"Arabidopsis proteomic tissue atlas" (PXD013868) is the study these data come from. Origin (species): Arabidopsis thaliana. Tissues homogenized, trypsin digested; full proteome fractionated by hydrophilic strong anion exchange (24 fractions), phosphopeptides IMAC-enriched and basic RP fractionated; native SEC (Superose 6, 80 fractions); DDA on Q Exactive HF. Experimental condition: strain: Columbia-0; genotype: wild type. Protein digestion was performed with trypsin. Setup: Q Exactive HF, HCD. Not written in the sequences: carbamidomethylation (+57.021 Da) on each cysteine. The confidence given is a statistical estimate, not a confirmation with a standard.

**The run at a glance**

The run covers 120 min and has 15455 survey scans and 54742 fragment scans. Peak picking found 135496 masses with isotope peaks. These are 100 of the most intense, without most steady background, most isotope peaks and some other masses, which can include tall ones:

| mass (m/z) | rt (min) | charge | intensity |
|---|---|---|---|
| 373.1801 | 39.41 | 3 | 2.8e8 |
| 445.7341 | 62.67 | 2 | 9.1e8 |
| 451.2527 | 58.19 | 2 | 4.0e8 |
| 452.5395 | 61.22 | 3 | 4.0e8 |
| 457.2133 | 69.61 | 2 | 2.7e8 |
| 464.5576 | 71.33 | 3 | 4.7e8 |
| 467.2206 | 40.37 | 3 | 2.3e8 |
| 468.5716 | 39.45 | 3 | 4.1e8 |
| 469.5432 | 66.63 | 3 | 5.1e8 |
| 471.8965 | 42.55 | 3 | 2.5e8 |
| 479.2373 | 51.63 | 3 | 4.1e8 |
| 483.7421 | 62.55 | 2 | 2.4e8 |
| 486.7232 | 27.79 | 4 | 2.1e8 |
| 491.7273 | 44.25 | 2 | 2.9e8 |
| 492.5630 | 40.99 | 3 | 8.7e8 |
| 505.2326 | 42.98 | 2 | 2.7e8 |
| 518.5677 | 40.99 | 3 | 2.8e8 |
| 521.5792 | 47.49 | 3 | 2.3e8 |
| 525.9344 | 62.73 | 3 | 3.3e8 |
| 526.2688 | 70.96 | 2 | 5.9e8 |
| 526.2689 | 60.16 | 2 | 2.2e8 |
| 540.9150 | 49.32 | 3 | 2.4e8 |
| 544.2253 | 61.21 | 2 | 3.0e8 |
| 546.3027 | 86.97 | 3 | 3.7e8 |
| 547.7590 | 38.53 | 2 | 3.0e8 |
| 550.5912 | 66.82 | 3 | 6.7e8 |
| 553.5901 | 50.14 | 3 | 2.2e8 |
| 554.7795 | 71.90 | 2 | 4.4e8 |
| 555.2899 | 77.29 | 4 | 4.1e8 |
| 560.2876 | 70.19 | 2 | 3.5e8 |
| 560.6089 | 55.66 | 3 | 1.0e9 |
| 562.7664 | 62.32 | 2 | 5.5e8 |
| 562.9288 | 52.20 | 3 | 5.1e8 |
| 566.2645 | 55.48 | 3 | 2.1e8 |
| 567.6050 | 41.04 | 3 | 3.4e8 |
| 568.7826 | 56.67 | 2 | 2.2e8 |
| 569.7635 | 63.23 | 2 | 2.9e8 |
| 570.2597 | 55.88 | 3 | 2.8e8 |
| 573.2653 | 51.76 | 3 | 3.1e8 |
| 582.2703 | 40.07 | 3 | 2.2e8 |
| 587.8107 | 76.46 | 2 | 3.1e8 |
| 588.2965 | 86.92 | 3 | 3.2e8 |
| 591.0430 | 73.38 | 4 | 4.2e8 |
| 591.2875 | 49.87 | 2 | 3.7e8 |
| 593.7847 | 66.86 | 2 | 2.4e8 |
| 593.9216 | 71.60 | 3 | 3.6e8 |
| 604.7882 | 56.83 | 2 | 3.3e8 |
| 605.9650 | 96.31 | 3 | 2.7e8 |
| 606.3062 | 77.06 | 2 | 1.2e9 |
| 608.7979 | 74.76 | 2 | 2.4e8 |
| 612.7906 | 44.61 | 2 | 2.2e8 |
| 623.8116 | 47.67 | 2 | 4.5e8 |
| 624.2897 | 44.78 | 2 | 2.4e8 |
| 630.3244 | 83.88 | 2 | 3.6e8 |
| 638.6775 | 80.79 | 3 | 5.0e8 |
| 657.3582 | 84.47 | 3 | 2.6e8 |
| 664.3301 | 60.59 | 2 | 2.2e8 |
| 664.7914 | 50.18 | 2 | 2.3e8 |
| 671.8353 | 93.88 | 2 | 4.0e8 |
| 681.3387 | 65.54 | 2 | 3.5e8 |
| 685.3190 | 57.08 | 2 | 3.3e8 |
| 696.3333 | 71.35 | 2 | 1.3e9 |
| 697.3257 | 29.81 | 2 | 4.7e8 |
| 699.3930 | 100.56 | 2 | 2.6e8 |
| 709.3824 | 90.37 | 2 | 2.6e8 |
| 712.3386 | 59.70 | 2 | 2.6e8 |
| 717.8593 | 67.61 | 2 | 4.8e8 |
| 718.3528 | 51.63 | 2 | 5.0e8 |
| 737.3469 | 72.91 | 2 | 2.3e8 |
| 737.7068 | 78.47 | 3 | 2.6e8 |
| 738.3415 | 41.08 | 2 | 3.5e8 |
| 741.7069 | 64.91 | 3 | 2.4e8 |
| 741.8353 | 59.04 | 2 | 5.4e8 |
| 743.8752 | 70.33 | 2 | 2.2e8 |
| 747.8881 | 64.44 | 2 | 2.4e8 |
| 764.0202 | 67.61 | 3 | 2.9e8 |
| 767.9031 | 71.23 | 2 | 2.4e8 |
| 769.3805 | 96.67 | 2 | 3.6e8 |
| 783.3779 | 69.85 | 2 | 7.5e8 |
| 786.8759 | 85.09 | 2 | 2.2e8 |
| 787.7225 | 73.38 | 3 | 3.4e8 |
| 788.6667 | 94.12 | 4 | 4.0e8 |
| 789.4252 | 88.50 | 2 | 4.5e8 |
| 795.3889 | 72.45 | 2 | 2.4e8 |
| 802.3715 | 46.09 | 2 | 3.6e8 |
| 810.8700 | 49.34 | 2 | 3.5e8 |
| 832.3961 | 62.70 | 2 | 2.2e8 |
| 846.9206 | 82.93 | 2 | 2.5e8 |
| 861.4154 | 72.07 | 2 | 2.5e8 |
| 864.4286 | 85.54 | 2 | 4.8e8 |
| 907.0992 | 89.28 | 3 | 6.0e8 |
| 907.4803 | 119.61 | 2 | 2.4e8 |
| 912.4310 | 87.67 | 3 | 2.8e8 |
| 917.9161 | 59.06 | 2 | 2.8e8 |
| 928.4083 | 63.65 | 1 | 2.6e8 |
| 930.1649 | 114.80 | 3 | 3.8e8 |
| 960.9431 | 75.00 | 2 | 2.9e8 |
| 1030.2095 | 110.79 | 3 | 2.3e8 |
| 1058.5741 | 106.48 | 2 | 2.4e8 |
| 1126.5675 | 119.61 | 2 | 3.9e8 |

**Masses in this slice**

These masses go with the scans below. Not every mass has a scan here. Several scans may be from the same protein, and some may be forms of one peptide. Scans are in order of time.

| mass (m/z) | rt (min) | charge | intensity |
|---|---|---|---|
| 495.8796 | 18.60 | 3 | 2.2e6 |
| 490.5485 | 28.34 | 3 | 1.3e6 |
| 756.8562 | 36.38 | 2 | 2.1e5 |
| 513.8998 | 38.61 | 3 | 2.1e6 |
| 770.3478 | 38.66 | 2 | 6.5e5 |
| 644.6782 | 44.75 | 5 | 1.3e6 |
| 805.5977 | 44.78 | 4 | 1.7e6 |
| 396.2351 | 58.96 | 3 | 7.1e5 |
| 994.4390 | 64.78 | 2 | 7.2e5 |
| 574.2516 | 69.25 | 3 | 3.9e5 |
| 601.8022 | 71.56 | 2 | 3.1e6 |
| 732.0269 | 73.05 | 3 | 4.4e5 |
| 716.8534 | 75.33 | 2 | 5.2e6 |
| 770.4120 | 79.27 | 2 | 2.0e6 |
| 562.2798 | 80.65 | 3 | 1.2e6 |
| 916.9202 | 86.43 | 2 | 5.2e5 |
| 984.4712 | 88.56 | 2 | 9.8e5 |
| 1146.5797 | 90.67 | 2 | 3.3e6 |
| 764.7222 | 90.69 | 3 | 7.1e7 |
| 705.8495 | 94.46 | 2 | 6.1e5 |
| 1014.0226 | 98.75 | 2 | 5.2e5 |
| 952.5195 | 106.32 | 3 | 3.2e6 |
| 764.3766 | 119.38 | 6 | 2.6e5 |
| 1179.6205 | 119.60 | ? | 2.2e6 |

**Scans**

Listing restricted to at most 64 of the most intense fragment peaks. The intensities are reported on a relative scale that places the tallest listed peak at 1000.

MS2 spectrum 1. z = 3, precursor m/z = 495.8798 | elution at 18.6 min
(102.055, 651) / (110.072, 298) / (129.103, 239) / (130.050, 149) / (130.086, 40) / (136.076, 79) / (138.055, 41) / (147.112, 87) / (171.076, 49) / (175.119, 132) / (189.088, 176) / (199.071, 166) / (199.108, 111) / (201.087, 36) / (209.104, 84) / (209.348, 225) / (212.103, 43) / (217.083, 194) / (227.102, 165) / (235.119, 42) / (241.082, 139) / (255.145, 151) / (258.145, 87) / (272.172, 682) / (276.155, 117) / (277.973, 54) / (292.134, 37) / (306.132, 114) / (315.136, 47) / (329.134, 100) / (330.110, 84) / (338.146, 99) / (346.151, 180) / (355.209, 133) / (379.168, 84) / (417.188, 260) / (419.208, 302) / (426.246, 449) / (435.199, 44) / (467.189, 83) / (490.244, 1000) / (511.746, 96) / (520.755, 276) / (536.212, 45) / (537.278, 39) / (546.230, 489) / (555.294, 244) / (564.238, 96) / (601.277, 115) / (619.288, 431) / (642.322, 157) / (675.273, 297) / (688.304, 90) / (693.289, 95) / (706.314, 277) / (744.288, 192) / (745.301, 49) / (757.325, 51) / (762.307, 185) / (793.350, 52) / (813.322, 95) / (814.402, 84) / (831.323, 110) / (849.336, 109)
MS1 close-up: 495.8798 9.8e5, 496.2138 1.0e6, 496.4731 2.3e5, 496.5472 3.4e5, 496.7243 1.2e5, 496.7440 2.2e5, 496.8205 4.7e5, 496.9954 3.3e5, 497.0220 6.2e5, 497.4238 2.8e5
Candidate: EPHAEESSEAM(+15.99)PR
P(correct): 0.99
Protein: Uncharacterized protein At5g13310 (T31B5_130, Q9LYU5)
Peak annotations: 490.244 y4, 272.172 y2, 102.055 a1, 546.230 b5-H2O, 426.246 y4-CH4SO, 619.288 y5, 419.208 y3, 110.072 immonium H, 675.273 b6-H2O, 706.314 y6, 417.188 b4-H2O, 217.083 internal ES, 762.307 b7-H2O, 346.151 b3-H2O, 189.088 internal ES-CO, 199.071 internal ES-H2O, 227.102 b2, 642.322 y6-CH4SO, 255.145 y2-NH3, 355.209 y3-CH4SO, 175.119 y1, 601.277 y5-H2O, 199.108 a2, 849.336 b8-H2O, 338.146 internal HAE, 564.238 b5, 693.289 b6, 688.304 y6-H2O, 209.104 internal HA, 467.189 internal HAEE, 793.350 y7, 435.199 b4, 235.119 internal PH, 201.087 internal AE

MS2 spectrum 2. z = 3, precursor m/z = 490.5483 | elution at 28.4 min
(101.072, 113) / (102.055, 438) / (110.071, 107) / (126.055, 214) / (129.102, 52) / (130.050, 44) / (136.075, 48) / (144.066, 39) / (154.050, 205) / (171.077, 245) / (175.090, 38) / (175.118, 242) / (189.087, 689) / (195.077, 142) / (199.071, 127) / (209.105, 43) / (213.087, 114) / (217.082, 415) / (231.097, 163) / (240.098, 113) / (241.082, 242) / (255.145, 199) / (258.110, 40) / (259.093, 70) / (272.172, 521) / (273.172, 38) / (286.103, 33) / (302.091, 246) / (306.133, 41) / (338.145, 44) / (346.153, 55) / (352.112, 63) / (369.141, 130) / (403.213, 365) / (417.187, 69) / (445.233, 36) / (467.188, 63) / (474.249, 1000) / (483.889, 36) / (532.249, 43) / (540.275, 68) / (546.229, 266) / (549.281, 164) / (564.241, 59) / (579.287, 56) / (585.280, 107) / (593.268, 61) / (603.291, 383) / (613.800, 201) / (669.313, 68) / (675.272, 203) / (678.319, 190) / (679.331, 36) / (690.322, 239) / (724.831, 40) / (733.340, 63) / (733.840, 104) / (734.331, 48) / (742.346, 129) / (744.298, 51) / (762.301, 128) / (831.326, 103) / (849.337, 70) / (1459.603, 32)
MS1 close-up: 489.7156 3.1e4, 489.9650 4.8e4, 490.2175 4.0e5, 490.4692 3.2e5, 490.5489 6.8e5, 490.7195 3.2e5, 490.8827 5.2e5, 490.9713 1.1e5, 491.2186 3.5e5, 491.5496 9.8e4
Relative to scan 1, this peptide measures about 15.99 Da lighter. Shared peaks include scan 1's b5, y1 and y2. Shifted by that mass: that scan's y3 to 403.213, y4 to 474.249, y5 to 603.291, y6 to 690.322.
Candidate: EPHAEESSEAMPR
P(correct): 0.99
Protein: Uncharacterized protein At5g13310 (T31B5_130, Q9LYU5)
Peak annotations: 474.249 y4, 189.087 internal ES-CO, 272.172 y2, 102.055 a1, 217.082 internal ES, 603.291 y5, 403.213 y3, 546.229 b5-H2O, 175.118 y1, 241.082 internal EE-H2O, 690.322 y6, 675.272 b6-H2O, 255.145 y2-NH3, 231.097 internal EE-CO, 762.301 b7-H2O, 199.071 internal ES-H2O, 110.071 immonium H, 585.280 y5-H2O, 849.337 b8-H2O, 259.093 internal EE, 417.187 b4-H2O, 467.188 internal HAEE, 564.241 b5, 346.153 b3-H2O, 338.145 internal HAE, 209.105 internal HA

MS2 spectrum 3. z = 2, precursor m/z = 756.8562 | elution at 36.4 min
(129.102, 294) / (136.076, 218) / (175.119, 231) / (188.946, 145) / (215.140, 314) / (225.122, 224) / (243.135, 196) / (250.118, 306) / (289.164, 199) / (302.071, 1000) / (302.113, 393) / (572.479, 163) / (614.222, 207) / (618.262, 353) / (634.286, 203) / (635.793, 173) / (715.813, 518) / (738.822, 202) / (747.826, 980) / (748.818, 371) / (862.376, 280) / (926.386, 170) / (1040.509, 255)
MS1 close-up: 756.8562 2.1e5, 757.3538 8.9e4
Candidate: none found

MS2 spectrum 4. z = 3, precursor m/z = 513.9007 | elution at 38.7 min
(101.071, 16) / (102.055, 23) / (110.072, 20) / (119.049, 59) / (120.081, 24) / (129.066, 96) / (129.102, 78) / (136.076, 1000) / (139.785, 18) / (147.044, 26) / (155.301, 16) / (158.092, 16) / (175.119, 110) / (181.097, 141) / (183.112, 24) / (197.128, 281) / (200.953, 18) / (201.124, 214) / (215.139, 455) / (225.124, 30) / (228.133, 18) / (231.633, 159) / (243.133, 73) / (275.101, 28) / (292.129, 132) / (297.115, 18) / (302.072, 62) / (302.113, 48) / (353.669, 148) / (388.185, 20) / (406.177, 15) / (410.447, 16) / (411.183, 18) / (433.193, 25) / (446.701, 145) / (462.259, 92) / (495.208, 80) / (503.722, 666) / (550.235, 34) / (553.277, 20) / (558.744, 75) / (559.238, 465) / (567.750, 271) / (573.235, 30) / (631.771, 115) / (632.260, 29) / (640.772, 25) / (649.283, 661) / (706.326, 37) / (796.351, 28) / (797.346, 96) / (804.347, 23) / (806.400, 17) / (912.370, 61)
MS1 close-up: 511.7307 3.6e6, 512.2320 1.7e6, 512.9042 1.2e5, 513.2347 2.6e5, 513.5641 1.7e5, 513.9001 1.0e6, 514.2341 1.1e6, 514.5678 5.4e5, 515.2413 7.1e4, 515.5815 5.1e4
Candidate: EIYQNADEDMRR
P(correct): 0.99
Protein: Protein SGT1 homolog A (SGT1A, Q9SUR9)
Peak annotations: 136.076 immonium Y, 503.722 y8++, 649.283 y10++, 559.238 y9-NH3++, 215.139 a2, 567.750 y9++, 231.633 y3++, 353.669 y5++, 446.701 y7++, 292.129 internal YQ, 175.119 y1, 462.259 y3, 495.208 y8-NH3++, 558.744 y9-H2O++, 243.133 b2, 706.326 y5, 225.124 b2-H2O, 640.772 y10-NH3++, 433.193 y10+++, 102.055 a1, 388.185 b3-H2O, 411.183 y6++, 101.071 immonium Q, 158.092 y1-NH3

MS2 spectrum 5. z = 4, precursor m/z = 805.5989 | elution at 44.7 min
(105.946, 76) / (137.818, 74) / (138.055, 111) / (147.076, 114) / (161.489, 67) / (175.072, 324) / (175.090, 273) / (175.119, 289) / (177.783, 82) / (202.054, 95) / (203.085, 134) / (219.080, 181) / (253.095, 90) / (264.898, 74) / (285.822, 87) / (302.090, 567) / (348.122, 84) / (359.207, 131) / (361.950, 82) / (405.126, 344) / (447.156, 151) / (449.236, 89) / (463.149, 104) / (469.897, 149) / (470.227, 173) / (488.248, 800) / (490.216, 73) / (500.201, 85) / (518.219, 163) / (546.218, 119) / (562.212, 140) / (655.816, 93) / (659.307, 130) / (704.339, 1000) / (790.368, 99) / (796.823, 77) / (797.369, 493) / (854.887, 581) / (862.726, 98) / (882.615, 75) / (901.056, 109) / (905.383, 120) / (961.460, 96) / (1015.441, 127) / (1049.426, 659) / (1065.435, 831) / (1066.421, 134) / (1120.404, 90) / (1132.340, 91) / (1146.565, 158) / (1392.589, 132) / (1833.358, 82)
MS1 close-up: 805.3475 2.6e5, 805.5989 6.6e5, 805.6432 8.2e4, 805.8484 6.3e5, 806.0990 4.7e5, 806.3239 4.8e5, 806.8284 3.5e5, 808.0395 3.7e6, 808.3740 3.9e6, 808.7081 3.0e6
Candidate: SSDDLDFCNDKNVDGEPPNSDRPASSSHR with an M+1 precursor
P(correct): 0.85
Protein: Protein OBERON 4 (OBE4, Q84TI3)
Peak annotations: 704.339 y13++, 854.887 y16++, 797.369 y15++, 405.126 b4, 175.072 b2, 175.119 y1, 470.227 y13+++ iso1, 518.219 b5, 469.897 y13+++, 1015.441 b28+++, 147.076 a2, 901.056 y24+++, 862.726 y23+++, 961.460 y18++, 655.816 y12++, 449.236 y8++, 500.201 b5-H2O, 490.216 a5

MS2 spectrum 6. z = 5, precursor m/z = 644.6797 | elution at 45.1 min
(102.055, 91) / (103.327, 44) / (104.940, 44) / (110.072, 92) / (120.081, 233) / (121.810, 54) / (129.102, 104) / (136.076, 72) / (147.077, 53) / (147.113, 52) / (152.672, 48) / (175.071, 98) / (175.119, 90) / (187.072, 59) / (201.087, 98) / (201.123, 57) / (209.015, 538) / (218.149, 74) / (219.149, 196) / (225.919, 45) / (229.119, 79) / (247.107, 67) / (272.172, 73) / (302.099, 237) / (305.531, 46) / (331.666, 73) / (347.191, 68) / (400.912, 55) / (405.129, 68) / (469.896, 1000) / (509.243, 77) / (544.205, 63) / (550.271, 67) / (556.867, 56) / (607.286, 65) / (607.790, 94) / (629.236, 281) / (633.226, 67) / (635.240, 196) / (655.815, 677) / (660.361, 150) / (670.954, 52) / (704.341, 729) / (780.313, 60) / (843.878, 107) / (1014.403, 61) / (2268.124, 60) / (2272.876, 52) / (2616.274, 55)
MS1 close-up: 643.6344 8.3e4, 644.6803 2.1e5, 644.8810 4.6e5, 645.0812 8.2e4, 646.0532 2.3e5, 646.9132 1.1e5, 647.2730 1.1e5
Candidate: SSDDLDFCNDKNVDGEPPNSDRPASSSHR with an M+1 precursor
P(correct): 0.80
Protein: Protein OBERON 4 (OBE4, Q84TI3), if the peptide is right
Peak annotations: 469.896 y13+++, 704.341 y13++, 655.815 y12++, 302.099 internal DGE, 120.081 immonium F, 175.071 b2, 607.790 y11++ iso1, 110.072 immonium H, 102.055 immonium E, 175.119 y1, 229.119 internal DL, 405.129 b4, 550.271 y10++, 633.226 b6, 607.286 y11++, 780.313 b7, 187.072 internal GE, 201.123 internal DL-CO, 147.077 a2

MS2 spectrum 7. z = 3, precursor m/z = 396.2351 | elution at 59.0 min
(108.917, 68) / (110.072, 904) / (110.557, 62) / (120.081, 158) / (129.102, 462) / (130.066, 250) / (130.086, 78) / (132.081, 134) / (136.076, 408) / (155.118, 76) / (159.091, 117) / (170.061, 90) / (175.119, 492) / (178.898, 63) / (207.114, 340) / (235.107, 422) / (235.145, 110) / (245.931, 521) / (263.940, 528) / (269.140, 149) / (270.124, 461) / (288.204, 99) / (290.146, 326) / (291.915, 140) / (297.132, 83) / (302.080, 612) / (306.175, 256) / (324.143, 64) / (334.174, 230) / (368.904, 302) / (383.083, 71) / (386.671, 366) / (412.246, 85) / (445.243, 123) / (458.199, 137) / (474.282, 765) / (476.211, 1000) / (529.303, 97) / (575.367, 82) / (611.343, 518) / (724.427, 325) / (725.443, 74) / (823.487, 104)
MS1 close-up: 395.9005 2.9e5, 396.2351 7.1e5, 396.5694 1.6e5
Candidate: KAYVIHWIR with an M+1 precursor
P(correct): 0.99
Protein: Anthranilate synthase alpha subunit 1, chloroplastic (ASA1, P32068)
Peak annotations: 110.072 immonium H, 474.282 y3, 611.343 y4, 175.119 y1, 136.076 immonium Y, 724.427 y5, 306.175 y4++, 334.174 internal AYV, 445.243 b4-NH3, 159.091 immonium W, 823.487 y6, 288.204 y2, 529.303 y8++, 412.246 y6++

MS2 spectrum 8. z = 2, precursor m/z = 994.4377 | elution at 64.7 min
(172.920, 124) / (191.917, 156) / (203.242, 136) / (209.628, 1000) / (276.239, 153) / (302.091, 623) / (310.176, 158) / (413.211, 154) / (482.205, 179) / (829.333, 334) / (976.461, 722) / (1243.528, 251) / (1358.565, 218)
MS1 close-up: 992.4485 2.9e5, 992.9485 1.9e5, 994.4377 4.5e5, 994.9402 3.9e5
Candidate: QFGPSLDNSNVTCEEYK
P(correct): 0.90
Protein: Anthranilate synthase alpha subunit 1, chloroplastic (ASA1, P32068)
Peak annotations: 829.333 y6, 1243.528 y10, 1358.565 y11, 310.176 y2

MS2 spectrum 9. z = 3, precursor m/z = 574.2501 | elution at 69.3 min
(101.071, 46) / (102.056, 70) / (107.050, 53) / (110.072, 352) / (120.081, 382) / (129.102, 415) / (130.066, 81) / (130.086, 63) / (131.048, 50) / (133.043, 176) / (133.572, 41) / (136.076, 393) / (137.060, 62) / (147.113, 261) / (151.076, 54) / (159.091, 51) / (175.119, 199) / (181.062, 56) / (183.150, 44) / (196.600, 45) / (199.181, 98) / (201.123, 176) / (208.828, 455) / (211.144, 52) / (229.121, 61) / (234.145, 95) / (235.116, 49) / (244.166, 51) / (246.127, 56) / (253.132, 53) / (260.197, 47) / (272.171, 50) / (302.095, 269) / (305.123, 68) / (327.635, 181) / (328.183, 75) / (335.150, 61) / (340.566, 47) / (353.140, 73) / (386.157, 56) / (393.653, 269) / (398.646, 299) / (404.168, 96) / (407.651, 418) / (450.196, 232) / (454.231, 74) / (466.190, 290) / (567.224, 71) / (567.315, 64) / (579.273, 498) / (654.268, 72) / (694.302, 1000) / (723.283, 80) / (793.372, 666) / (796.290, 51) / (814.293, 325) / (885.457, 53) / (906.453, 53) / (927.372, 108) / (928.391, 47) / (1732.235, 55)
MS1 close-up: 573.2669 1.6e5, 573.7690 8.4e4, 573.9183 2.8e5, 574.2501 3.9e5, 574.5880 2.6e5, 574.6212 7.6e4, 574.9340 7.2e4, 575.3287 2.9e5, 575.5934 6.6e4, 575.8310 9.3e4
Candidate: HEHYSCIVDLMCR with an M+1 precursor
P(correct): 0.99
Protein: Pentatricopeptide repeat-containing protein At3g28660 (PCMP-E80, Q9LJI9) (or a close relative)
Peak annotations: 694.302 y5, 793.372 y6, 579.273 y4, 407.651 b6++, 136.076 immonium Y, 110.072 immonium H, 814.293 b6, 398.646 b6-H2O++, 466.190 y3, 175.119 y1, 327.635 b5++, 133.043 immonium C(cam), 927.372 b7, 404.168 b3, 654.268 b5, 102.056 immonium E, 335.150 y2, 386.157 b3-H2O, 906.453 y7, 796.290 b6-H2O

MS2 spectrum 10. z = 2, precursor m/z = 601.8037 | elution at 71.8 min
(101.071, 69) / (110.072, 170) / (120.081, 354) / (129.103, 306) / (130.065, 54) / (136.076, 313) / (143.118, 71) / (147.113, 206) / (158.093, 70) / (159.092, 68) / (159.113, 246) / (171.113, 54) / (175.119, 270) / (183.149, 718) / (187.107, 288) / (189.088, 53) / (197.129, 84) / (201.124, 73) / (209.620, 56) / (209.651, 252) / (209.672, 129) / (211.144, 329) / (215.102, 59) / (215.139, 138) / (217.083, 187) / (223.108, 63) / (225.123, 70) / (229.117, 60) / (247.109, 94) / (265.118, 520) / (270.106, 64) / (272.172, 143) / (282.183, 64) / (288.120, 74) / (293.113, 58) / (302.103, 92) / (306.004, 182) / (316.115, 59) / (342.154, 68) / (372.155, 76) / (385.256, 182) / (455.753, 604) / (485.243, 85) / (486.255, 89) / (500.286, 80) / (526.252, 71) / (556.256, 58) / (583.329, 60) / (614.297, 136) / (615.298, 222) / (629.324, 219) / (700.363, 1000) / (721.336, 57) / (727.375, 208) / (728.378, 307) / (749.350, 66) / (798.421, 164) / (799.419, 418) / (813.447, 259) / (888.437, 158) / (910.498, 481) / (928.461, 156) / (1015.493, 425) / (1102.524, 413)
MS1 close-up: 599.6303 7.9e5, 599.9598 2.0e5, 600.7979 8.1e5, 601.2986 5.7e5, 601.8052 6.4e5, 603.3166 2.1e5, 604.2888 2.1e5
Candidate: EYPIAEDLPR
P(correct): 0.99
Protein: Probable phosphoglucomutase, cytoplasmic 2 (At1g70730, Q9SGC1)
Peak annotations: 700.363 y6, 455.753 y8++, 265.118 a2, 910.498 y8, 136.076 immonium Y, 175.119 y1, 813.447 y7, 629.324 y5, 385.256 y3, 272.172 y2, 485.243 b4-H2O, 500.286 y4, 372.155 b3-H2O, 526.252 internal PIAED, 158.093 y1-NH3, 282.183 internal PIA, 316.115 internal AED, 293.113 b2

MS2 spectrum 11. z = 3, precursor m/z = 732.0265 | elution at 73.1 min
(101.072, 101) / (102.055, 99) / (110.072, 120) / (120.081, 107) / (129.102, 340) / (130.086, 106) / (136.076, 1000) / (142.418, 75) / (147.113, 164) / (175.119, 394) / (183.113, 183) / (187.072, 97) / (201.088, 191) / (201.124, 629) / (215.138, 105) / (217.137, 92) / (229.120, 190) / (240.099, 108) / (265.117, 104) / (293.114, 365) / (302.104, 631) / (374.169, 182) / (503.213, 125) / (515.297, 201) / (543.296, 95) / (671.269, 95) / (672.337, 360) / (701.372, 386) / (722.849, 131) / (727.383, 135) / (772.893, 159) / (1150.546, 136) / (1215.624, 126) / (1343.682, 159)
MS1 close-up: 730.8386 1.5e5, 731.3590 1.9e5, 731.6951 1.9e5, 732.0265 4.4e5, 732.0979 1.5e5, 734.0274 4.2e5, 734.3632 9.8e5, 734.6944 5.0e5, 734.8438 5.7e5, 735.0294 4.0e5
Candidate: EVYEQSIGAASQLDWPKDR with an M+2 precursor
P(correct): 0.90
Protein: Xyloglucan glycosyltransferase 4 (CSLC4, Q9LJP4)
Peak annotations: 136.076 immonium Y, 201.124 a2, 175.119 y1, 701.372 y5, 293.114 internal YE, 672.337 y12++, 515.297 y4, 229.120 b2, 374.169 b3-H2O, 1343.682 y12, 1215.624 y10, 503.213 b4-H2O, 265.117 internal YE-CO, 101.072 immonium Q, 102.055 a1

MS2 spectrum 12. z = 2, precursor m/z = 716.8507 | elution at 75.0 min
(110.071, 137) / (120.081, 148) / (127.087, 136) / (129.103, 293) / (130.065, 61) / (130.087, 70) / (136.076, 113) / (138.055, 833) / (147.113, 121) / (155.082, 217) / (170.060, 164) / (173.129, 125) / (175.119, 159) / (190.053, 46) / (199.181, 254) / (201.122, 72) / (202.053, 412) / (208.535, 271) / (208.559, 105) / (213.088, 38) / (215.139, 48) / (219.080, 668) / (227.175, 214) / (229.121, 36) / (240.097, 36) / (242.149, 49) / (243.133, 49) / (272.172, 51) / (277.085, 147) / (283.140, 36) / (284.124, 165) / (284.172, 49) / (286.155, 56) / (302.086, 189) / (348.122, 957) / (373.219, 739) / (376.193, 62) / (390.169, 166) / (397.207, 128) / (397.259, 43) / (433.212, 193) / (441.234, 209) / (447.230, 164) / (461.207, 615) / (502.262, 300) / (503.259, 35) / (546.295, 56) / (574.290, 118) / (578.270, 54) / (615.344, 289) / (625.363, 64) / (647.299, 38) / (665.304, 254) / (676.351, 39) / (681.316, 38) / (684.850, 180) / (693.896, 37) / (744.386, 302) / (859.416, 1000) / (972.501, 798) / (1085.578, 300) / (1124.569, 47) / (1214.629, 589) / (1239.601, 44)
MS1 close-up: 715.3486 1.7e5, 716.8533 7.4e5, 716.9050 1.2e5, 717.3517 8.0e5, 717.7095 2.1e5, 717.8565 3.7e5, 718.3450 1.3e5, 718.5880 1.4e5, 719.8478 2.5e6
Candidate: AM(+15.99)ELIDELEPTR
P(correct): 0.99
Protein: Anthranilate synthase alpha subunit 1, chloroplastic (ASA1, P32068)
Peak annotations: 859.416 y7, 348.122 b3, 972.501 y8, 373.219 y3, 219.080 b2, 461.207 b4, 1214.629 y10, 744.386 y6, 1085.578 y9, 502.262 y4, 615.344 y5, 199.181 internal LI-CO, 155.082 b2-CH4SO, 227.175 internal LI, 441.234 internal LEPT, 433.212 a4, 684.850 precursor-CH4SO++, 390.169 internal M(+15.99)EL, 284.124 b3-CH4SO, 175.119 y1, 277.085 internal M(+15.99)E, 397.207 b4-CH4SO, 574.290 b5, 201.122 internal ID-CO, 546.295 a5, 243.133 internal EL, 215.139 internal EL-CO, 229.121 internal ID

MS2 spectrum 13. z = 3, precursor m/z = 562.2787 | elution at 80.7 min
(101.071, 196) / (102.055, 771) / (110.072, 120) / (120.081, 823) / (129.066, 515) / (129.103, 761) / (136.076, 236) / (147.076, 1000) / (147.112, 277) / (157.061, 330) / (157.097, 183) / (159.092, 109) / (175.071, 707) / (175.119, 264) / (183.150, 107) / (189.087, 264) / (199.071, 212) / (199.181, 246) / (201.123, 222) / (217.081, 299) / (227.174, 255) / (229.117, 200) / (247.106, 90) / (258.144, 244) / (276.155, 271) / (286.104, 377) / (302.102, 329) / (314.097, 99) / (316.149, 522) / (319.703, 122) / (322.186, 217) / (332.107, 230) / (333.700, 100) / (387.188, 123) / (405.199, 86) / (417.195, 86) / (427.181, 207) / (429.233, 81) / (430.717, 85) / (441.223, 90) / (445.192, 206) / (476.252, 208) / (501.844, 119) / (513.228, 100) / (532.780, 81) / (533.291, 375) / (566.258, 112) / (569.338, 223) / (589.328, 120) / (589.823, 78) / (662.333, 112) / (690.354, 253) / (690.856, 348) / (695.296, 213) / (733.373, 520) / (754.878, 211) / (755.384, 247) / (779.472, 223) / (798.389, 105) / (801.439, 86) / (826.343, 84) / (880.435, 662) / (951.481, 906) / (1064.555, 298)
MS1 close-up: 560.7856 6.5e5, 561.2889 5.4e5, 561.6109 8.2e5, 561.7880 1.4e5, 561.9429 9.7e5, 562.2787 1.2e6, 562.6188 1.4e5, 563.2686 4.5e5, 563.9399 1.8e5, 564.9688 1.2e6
Candidate: SSESDLLAFAEKEEK with an M+2 precursor
P(correct): 0.99
Protein: Xyloglucan glycosyltransferase 4 (CSLC4, Q9LJP4)
Peak annotations: 147.076 a2, 951.481 y8, 120.081 immonium F, 102.055 immonium E, 129.103 y1-H2O, 175.071 b2, 880.435 y7, 316.149 internal SDL, 733.373 y6, 286.104 b3-H2O, 533.291 y4, 690.856 y12++ iso1, 157.061 b2-H2O, 217.081 internal SE, 1064.555 y9, 147.112 y1, 276.155 y2, 189.087 internal SE-CO, 227.174 internal LL, 690.354 y12++, 755.384 y13++ iso1, 199.181 internal LL-CO, 258.144 y2-H2O, 332.107 internal ESD, 201.123 internal DL-CO, 199.071 internal SE-H2O, 754.878 y13++, 476.252 y8++, 445.192 internal ESDL, 229.117 internal DL, 387.188 y3-H2O, 589.328 y10++, 662.333 y5, 798.389 y14++, 314.097 internal ESD-H2O, 405.199 y3, 532.780 y9++, 429.233 internal SDLL

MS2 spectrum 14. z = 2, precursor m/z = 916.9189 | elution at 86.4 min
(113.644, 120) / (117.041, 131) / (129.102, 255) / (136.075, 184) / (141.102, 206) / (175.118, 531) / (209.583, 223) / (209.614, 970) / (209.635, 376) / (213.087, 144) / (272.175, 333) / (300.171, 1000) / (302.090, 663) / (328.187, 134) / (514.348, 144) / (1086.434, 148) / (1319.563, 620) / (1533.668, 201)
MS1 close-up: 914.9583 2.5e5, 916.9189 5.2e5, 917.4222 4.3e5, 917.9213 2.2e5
Candidate: none found

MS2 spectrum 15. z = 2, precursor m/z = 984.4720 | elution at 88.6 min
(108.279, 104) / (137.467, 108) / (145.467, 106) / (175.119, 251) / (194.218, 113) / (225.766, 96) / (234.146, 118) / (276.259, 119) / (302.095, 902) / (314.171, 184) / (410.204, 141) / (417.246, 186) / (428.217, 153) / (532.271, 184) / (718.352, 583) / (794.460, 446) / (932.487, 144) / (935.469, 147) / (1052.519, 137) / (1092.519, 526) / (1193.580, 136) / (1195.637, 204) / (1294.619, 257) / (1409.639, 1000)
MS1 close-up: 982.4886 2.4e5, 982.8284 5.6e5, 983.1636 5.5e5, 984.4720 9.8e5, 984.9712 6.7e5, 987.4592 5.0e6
Candidate: IGTSSIDTTCTIWDIER
P(correct): 0.99
Protein: WD repeat-containing protein LWD2 (LWD2, Q38960)
Peak annotations: 1409.639 y11, 718.352 y5, 1092.519 y8, 1294.619 y10, 175.119 y1, 417.246 y3, 532.271 y4, 428.217 b5-H2O, 932.487 y7

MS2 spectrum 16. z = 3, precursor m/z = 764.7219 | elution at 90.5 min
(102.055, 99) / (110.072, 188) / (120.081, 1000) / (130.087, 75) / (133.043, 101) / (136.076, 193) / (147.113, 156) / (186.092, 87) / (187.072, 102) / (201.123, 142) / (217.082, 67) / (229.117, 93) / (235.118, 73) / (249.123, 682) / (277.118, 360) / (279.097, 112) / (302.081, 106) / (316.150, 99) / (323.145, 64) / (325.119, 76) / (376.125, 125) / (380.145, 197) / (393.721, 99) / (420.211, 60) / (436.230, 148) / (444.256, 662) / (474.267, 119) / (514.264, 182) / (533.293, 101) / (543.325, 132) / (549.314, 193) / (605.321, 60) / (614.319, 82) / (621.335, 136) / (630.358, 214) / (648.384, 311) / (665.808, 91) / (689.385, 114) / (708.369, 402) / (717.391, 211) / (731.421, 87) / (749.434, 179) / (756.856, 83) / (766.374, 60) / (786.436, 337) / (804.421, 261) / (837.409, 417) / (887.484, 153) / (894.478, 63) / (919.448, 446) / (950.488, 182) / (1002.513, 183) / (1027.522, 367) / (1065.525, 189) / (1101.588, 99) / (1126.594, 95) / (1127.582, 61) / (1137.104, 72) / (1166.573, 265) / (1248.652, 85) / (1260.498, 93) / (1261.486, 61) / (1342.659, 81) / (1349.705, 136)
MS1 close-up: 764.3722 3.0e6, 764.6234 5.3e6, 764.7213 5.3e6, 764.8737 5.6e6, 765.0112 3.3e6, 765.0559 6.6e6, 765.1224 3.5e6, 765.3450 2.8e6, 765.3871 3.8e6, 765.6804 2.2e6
Candidate: GAHGIIVTYDVTDLESFNNVK
P(correct): 0.99
Protein: Ras-related protein RABD2b (RABD2B, Q9FPJ4) (or a close relative)
Peak annotations: 120.081 immonium F, 837.409 y7, 708.369 y6, 1027.522 b10, 648.384 b7, 1166.573 y10, 380.145 internal TYD, 136.076 immonium Y, 549.314 b6, 1065.525 y9, 110.072 immonium H, 514.264 b10++, 950.488 y8, 749.434 b8, 147.113 y1, 436.230 b5, 201.123 internal VT, 621.335 y5, 474.267 y4, 279.097 internal YD, 102.055 immonium E, 316.150 internal DVT, 1126.594 b11, 229.117 internal DL, 731.421 b8-H2O, 614.319 b12++, 1342.659 b13, 130.087 y1-NH3, 217.082 internal TD, 323.145 b4, 894.478 b9-H2O, 605.321 b12-H2O++

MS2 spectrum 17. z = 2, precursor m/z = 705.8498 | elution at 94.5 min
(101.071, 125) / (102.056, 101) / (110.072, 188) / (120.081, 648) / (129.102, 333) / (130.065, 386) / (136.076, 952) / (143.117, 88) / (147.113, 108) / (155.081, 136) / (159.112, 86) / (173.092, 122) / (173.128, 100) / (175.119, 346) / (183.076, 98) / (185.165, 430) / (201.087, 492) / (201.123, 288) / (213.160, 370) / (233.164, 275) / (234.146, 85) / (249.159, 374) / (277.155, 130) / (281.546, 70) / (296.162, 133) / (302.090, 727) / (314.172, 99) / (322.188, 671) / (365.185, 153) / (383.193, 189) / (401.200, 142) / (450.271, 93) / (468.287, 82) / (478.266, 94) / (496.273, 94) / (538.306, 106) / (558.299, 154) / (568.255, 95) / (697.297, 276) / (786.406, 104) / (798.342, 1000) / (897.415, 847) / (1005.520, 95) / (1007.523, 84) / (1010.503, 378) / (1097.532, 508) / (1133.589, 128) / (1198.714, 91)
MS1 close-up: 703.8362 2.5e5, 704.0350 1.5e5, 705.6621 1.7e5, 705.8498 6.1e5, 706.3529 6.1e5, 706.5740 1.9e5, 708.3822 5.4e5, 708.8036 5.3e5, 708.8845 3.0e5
Candidate: EALSLVTEMDFR
P(correct): 0.99
Protein: Pentatricopeptide repeat-containing protein At5g55740, chloroplastic (CRR21, Q9FM64)
Peak annotations: 798.342 y6, 897.415 y7, 322.188 y2, 120.081 immonium F, 1097.532 y9, 201.087 b2, 185.165 internal LV-CO, 1010.503 y8, 213.160 internal LV, 175.119 y1, 201.123 internal LS, 697.297 y5, 383.193 b4-H2O, 401.200 b4, 296.162 b3-H2O, 173.092 a2, 102.056 a1, 173.128 internal LS-CO, 314.172 b3, 183.076 b2-H2O, 568.255 y4, 496.273 b5-H2O

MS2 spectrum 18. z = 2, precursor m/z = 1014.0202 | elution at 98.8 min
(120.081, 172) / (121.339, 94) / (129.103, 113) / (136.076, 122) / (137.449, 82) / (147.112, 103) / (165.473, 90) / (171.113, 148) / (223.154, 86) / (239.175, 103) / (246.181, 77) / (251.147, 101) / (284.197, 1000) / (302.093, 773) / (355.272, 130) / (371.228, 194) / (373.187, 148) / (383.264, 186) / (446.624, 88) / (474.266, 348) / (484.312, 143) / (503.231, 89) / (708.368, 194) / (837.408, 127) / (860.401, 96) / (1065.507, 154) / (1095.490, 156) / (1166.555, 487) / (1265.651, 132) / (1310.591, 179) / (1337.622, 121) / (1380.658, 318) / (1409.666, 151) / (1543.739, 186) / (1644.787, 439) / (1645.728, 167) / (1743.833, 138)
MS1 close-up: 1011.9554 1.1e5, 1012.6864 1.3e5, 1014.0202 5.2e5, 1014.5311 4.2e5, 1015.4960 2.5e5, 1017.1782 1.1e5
Relative to scan 16, this peptide measures about 265.12 Da lighter. Recurring here: that scan's y1, y4, y6, y7, y9 and y10. Moved by the same mass: that scan's b5 to 171.113 (b2 here), b6 to 284.197 (b3 here), b7 to 383.264 (b4 here), b8 to 484.312 (b5 here).
Candidate: GIIVTYDVTDLESFNNVK
P(correct): 0.99
Protein: Ras-related protein RABD2b (RABD2B, Q9FPJ4) (or a close relative)
Peak annotations: 284.197 b3, 1166.555 y10, 1644.787 y14, 474.266 y4, 1380.658 y12, 708.368 y6, 1543.739 y13, 383.264 b4, 120.081 immonium F, 1065.507 y9, 171.113 b2, 484.312 b5, 1743.833 y15, 1265.651 y11, 355.272 a4, 837.408 y7, 136.076 immonium Y, 129.103 y1-H2O, 147.112 y1, 246.181 y2

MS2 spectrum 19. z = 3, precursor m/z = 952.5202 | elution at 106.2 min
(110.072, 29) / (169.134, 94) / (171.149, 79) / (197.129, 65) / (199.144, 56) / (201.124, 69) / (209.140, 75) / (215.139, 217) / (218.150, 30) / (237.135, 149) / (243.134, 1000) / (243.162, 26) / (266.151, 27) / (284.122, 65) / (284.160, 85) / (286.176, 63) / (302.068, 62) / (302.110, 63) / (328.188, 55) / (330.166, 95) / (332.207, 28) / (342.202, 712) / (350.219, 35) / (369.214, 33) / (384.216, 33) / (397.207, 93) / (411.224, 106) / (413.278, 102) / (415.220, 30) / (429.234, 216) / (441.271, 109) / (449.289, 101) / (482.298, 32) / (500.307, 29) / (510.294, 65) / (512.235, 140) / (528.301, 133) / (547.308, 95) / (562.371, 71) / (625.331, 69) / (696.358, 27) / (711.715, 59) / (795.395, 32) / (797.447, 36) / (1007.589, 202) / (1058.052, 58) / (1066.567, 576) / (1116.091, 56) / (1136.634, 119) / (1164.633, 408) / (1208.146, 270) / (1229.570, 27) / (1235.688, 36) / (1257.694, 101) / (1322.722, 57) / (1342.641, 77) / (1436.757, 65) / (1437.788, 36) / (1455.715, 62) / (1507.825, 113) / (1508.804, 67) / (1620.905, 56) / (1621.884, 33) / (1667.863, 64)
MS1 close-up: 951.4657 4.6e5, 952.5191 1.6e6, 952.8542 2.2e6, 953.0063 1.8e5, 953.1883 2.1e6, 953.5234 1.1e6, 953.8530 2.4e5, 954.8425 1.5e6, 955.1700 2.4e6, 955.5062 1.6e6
Candidate: LEVVSPVPADIDIANSVEPLHISEIAK
P(correct): 0.99
Protein: Formate--tetrahydrofolate ligase (THFS, Q9SPK5)
Peak annotations: 243.134 b2, 342.202 b3, 1066.567 y20++, 1164.633 y22++, 1208.146 y23++, 215.139 a2, 1007.589 y9, 512.235 internal PADID, 528.301 b5, 1136.634 y10, 1507.825 y14, 441.271 b4, 413.278 a4, 1257.694 y24++, 547.308 y5, 330.166 internal ISE, 169.134 internal PV-CO, 397.207 internal PADI, 284.160 internal VSP, 171.149 internal VV-CO, 201.124 y2-NH3, 197.129 internal PV, 510.294 b5-H2O, 1436.757 y13, 284.122 internal PAD, 286.176 internal VVS, 1058.052 y20-NH3++, 1322.722 y12, 199.144 internal VV, 1116.091 y21++, 1620.905 y15, 328.188 internal EVV, 1235.688 y11, 797.447 y7, 218.150 y2, 415.220 internal EVVS, 110.072 immonium H, 500.307 a5, 266.151 internal VSP-H2O
Probably co-isolated: HVLVILTDMSSYADALR, charge 2, m/z 952.51; its peaks: 237.135 b2, 350.219 b3, 449.289 b4, 562.371 b5, 795.395 y7, 1455.715 y13, 1667.863 y15

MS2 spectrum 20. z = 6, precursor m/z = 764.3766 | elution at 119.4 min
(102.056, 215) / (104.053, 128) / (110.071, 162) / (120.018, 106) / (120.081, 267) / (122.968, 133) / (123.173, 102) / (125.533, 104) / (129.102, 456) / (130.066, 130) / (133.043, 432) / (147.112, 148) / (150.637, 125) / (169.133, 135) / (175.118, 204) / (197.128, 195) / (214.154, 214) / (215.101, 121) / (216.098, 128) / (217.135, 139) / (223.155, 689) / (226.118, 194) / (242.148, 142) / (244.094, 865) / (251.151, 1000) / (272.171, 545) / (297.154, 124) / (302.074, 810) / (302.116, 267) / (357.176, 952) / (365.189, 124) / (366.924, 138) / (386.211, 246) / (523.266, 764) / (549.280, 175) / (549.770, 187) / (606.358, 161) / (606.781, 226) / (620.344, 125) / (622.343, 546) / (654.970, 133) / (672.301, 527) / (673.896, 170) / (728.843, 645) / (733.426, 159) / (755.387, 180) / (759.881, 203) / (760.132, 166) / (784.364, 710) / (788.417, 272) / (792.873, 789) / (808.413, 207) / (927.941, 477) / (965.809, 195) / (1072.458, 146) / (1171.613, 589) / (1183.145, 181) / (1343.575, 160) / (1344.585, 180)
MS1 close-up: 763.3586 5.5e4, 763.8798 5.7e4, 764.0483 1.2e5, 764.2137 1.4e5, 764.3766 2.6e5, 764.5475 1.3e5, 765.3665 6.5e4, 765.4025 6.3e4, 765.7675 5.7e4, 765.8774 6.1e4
Candidate: not identified

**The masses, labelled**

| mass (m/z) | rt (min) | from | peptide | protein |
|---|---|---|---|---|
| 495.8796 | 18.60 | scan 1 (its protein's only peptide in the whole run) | EPHAEESSEAM(+15.99)PR | Uncharacterized protein At5g13310 (Q9LYU5) (rests on one peptide) |
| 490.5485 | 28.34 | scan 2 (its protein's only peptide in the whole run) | EPHAEESSEAMPR | Uncharacterized protein At5g13310 (Q9LYU5) (rests on one peptide) |
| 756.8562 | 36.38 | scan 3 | unassigned | - |
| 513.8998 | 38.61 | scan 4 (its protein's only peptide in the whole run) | EIYQNADEDMRR | SGT1A (rests on one peptide) |
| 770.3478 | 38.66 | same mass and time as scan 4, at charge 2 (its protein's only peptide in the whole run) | EIYQNADEDMRR | SGT1A (rests on one peptide) |
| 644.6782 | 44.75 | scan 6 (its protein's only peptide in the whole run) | SSDDLDFCNDKNVDGEPPNSDRPASSSHR with an M+1 precursor (uncertain) | OBE4, if the peptide is right (rests on one peptide) |
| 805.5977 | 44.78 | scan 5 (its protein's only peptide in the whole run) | SSDDLDFCNDKNVDGEPPNSDRPASSSHR with an M+1 precursor | OBE4 (rests on one peptide) |
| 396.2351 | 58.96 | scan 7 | KAYVIHWIR with an M+1 precursor | ASA1 |
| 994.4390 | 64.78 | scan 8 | QFGPSLDNSNVTCEEYK | ASA1 |
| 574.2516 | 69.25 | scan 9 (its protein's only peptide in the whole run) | HEHYSCIVDLMCR with an M+1 precursor | PCMP-E80 (or a close relative) (rests on one peptide) |
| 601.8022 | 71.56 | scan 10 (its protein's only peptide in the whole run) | EYPIAEDLPR | At1g70730 (rests on one peptide) |
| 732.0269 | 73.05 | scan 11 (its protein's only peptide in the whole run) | EVYEQSIGAASQLDWPKDR with an M+2 precursor | CSLC4 (rests on one peptide) |
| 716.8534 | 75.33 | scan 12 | AM(+15.99)ELIDELEPTR | ASA1 |
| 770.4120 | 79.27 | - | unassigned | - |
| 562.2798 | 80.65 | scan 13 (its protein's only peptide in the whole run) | SSESDLLAFAEKEEK with an M+2 precursor | CSLC4 (rests on one peptide) |
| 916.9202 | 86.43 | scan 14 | unassigned | - |
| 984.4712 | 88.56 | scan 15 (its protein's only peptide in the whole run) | IGTSSIDTTCTIWDIER | LWD2 (rests on one peptide) |
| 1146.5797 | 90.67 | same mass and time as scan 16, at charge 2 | GAHGIIVTYDVTDLESFNNVK | RABD2B (or a close relative) |
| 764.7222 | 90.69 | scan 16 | GAHGIIVTYDVTDLESFNNVK | RABD2B (or a close relative) |
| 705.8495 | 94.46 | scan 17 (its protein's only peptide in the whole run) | EALSLVTEMDFR | CRR21 (rests on one peptide) |
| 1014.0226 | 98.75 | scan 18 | GIIVTYDVTDLESFNNVK | RABD2B (or a close relative) |
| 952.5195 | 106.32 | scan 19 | LEVVSPVPADIDIANSVEPLHISEIAK | THFS |
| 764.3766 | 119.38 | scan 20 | unassigned | - |
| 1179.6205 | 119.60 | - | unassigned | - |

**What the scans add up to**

- Scans 7, 8 and 12: 3 peptides of Anthranilate synthase alpha subunit 1, chloroplastic (ASA1, P32068). These scans cover residues 242-250, 294-310 and 491-502 of its 595 residues.
- Scans 11 and 13: 2 peptides of Xyloglucan glycosyltransferase 4 (CSLC4, Q9LJP4). These scans cover residues 212-230 and 561-575 of its 673 residues.
- Scans 16 and 18: 2 peptides of Ras-related protein RABD2b (RABD2B, Q9FPJ4). These scans cover residues 80-100 of its 202 residues. Each could also come from a close relative.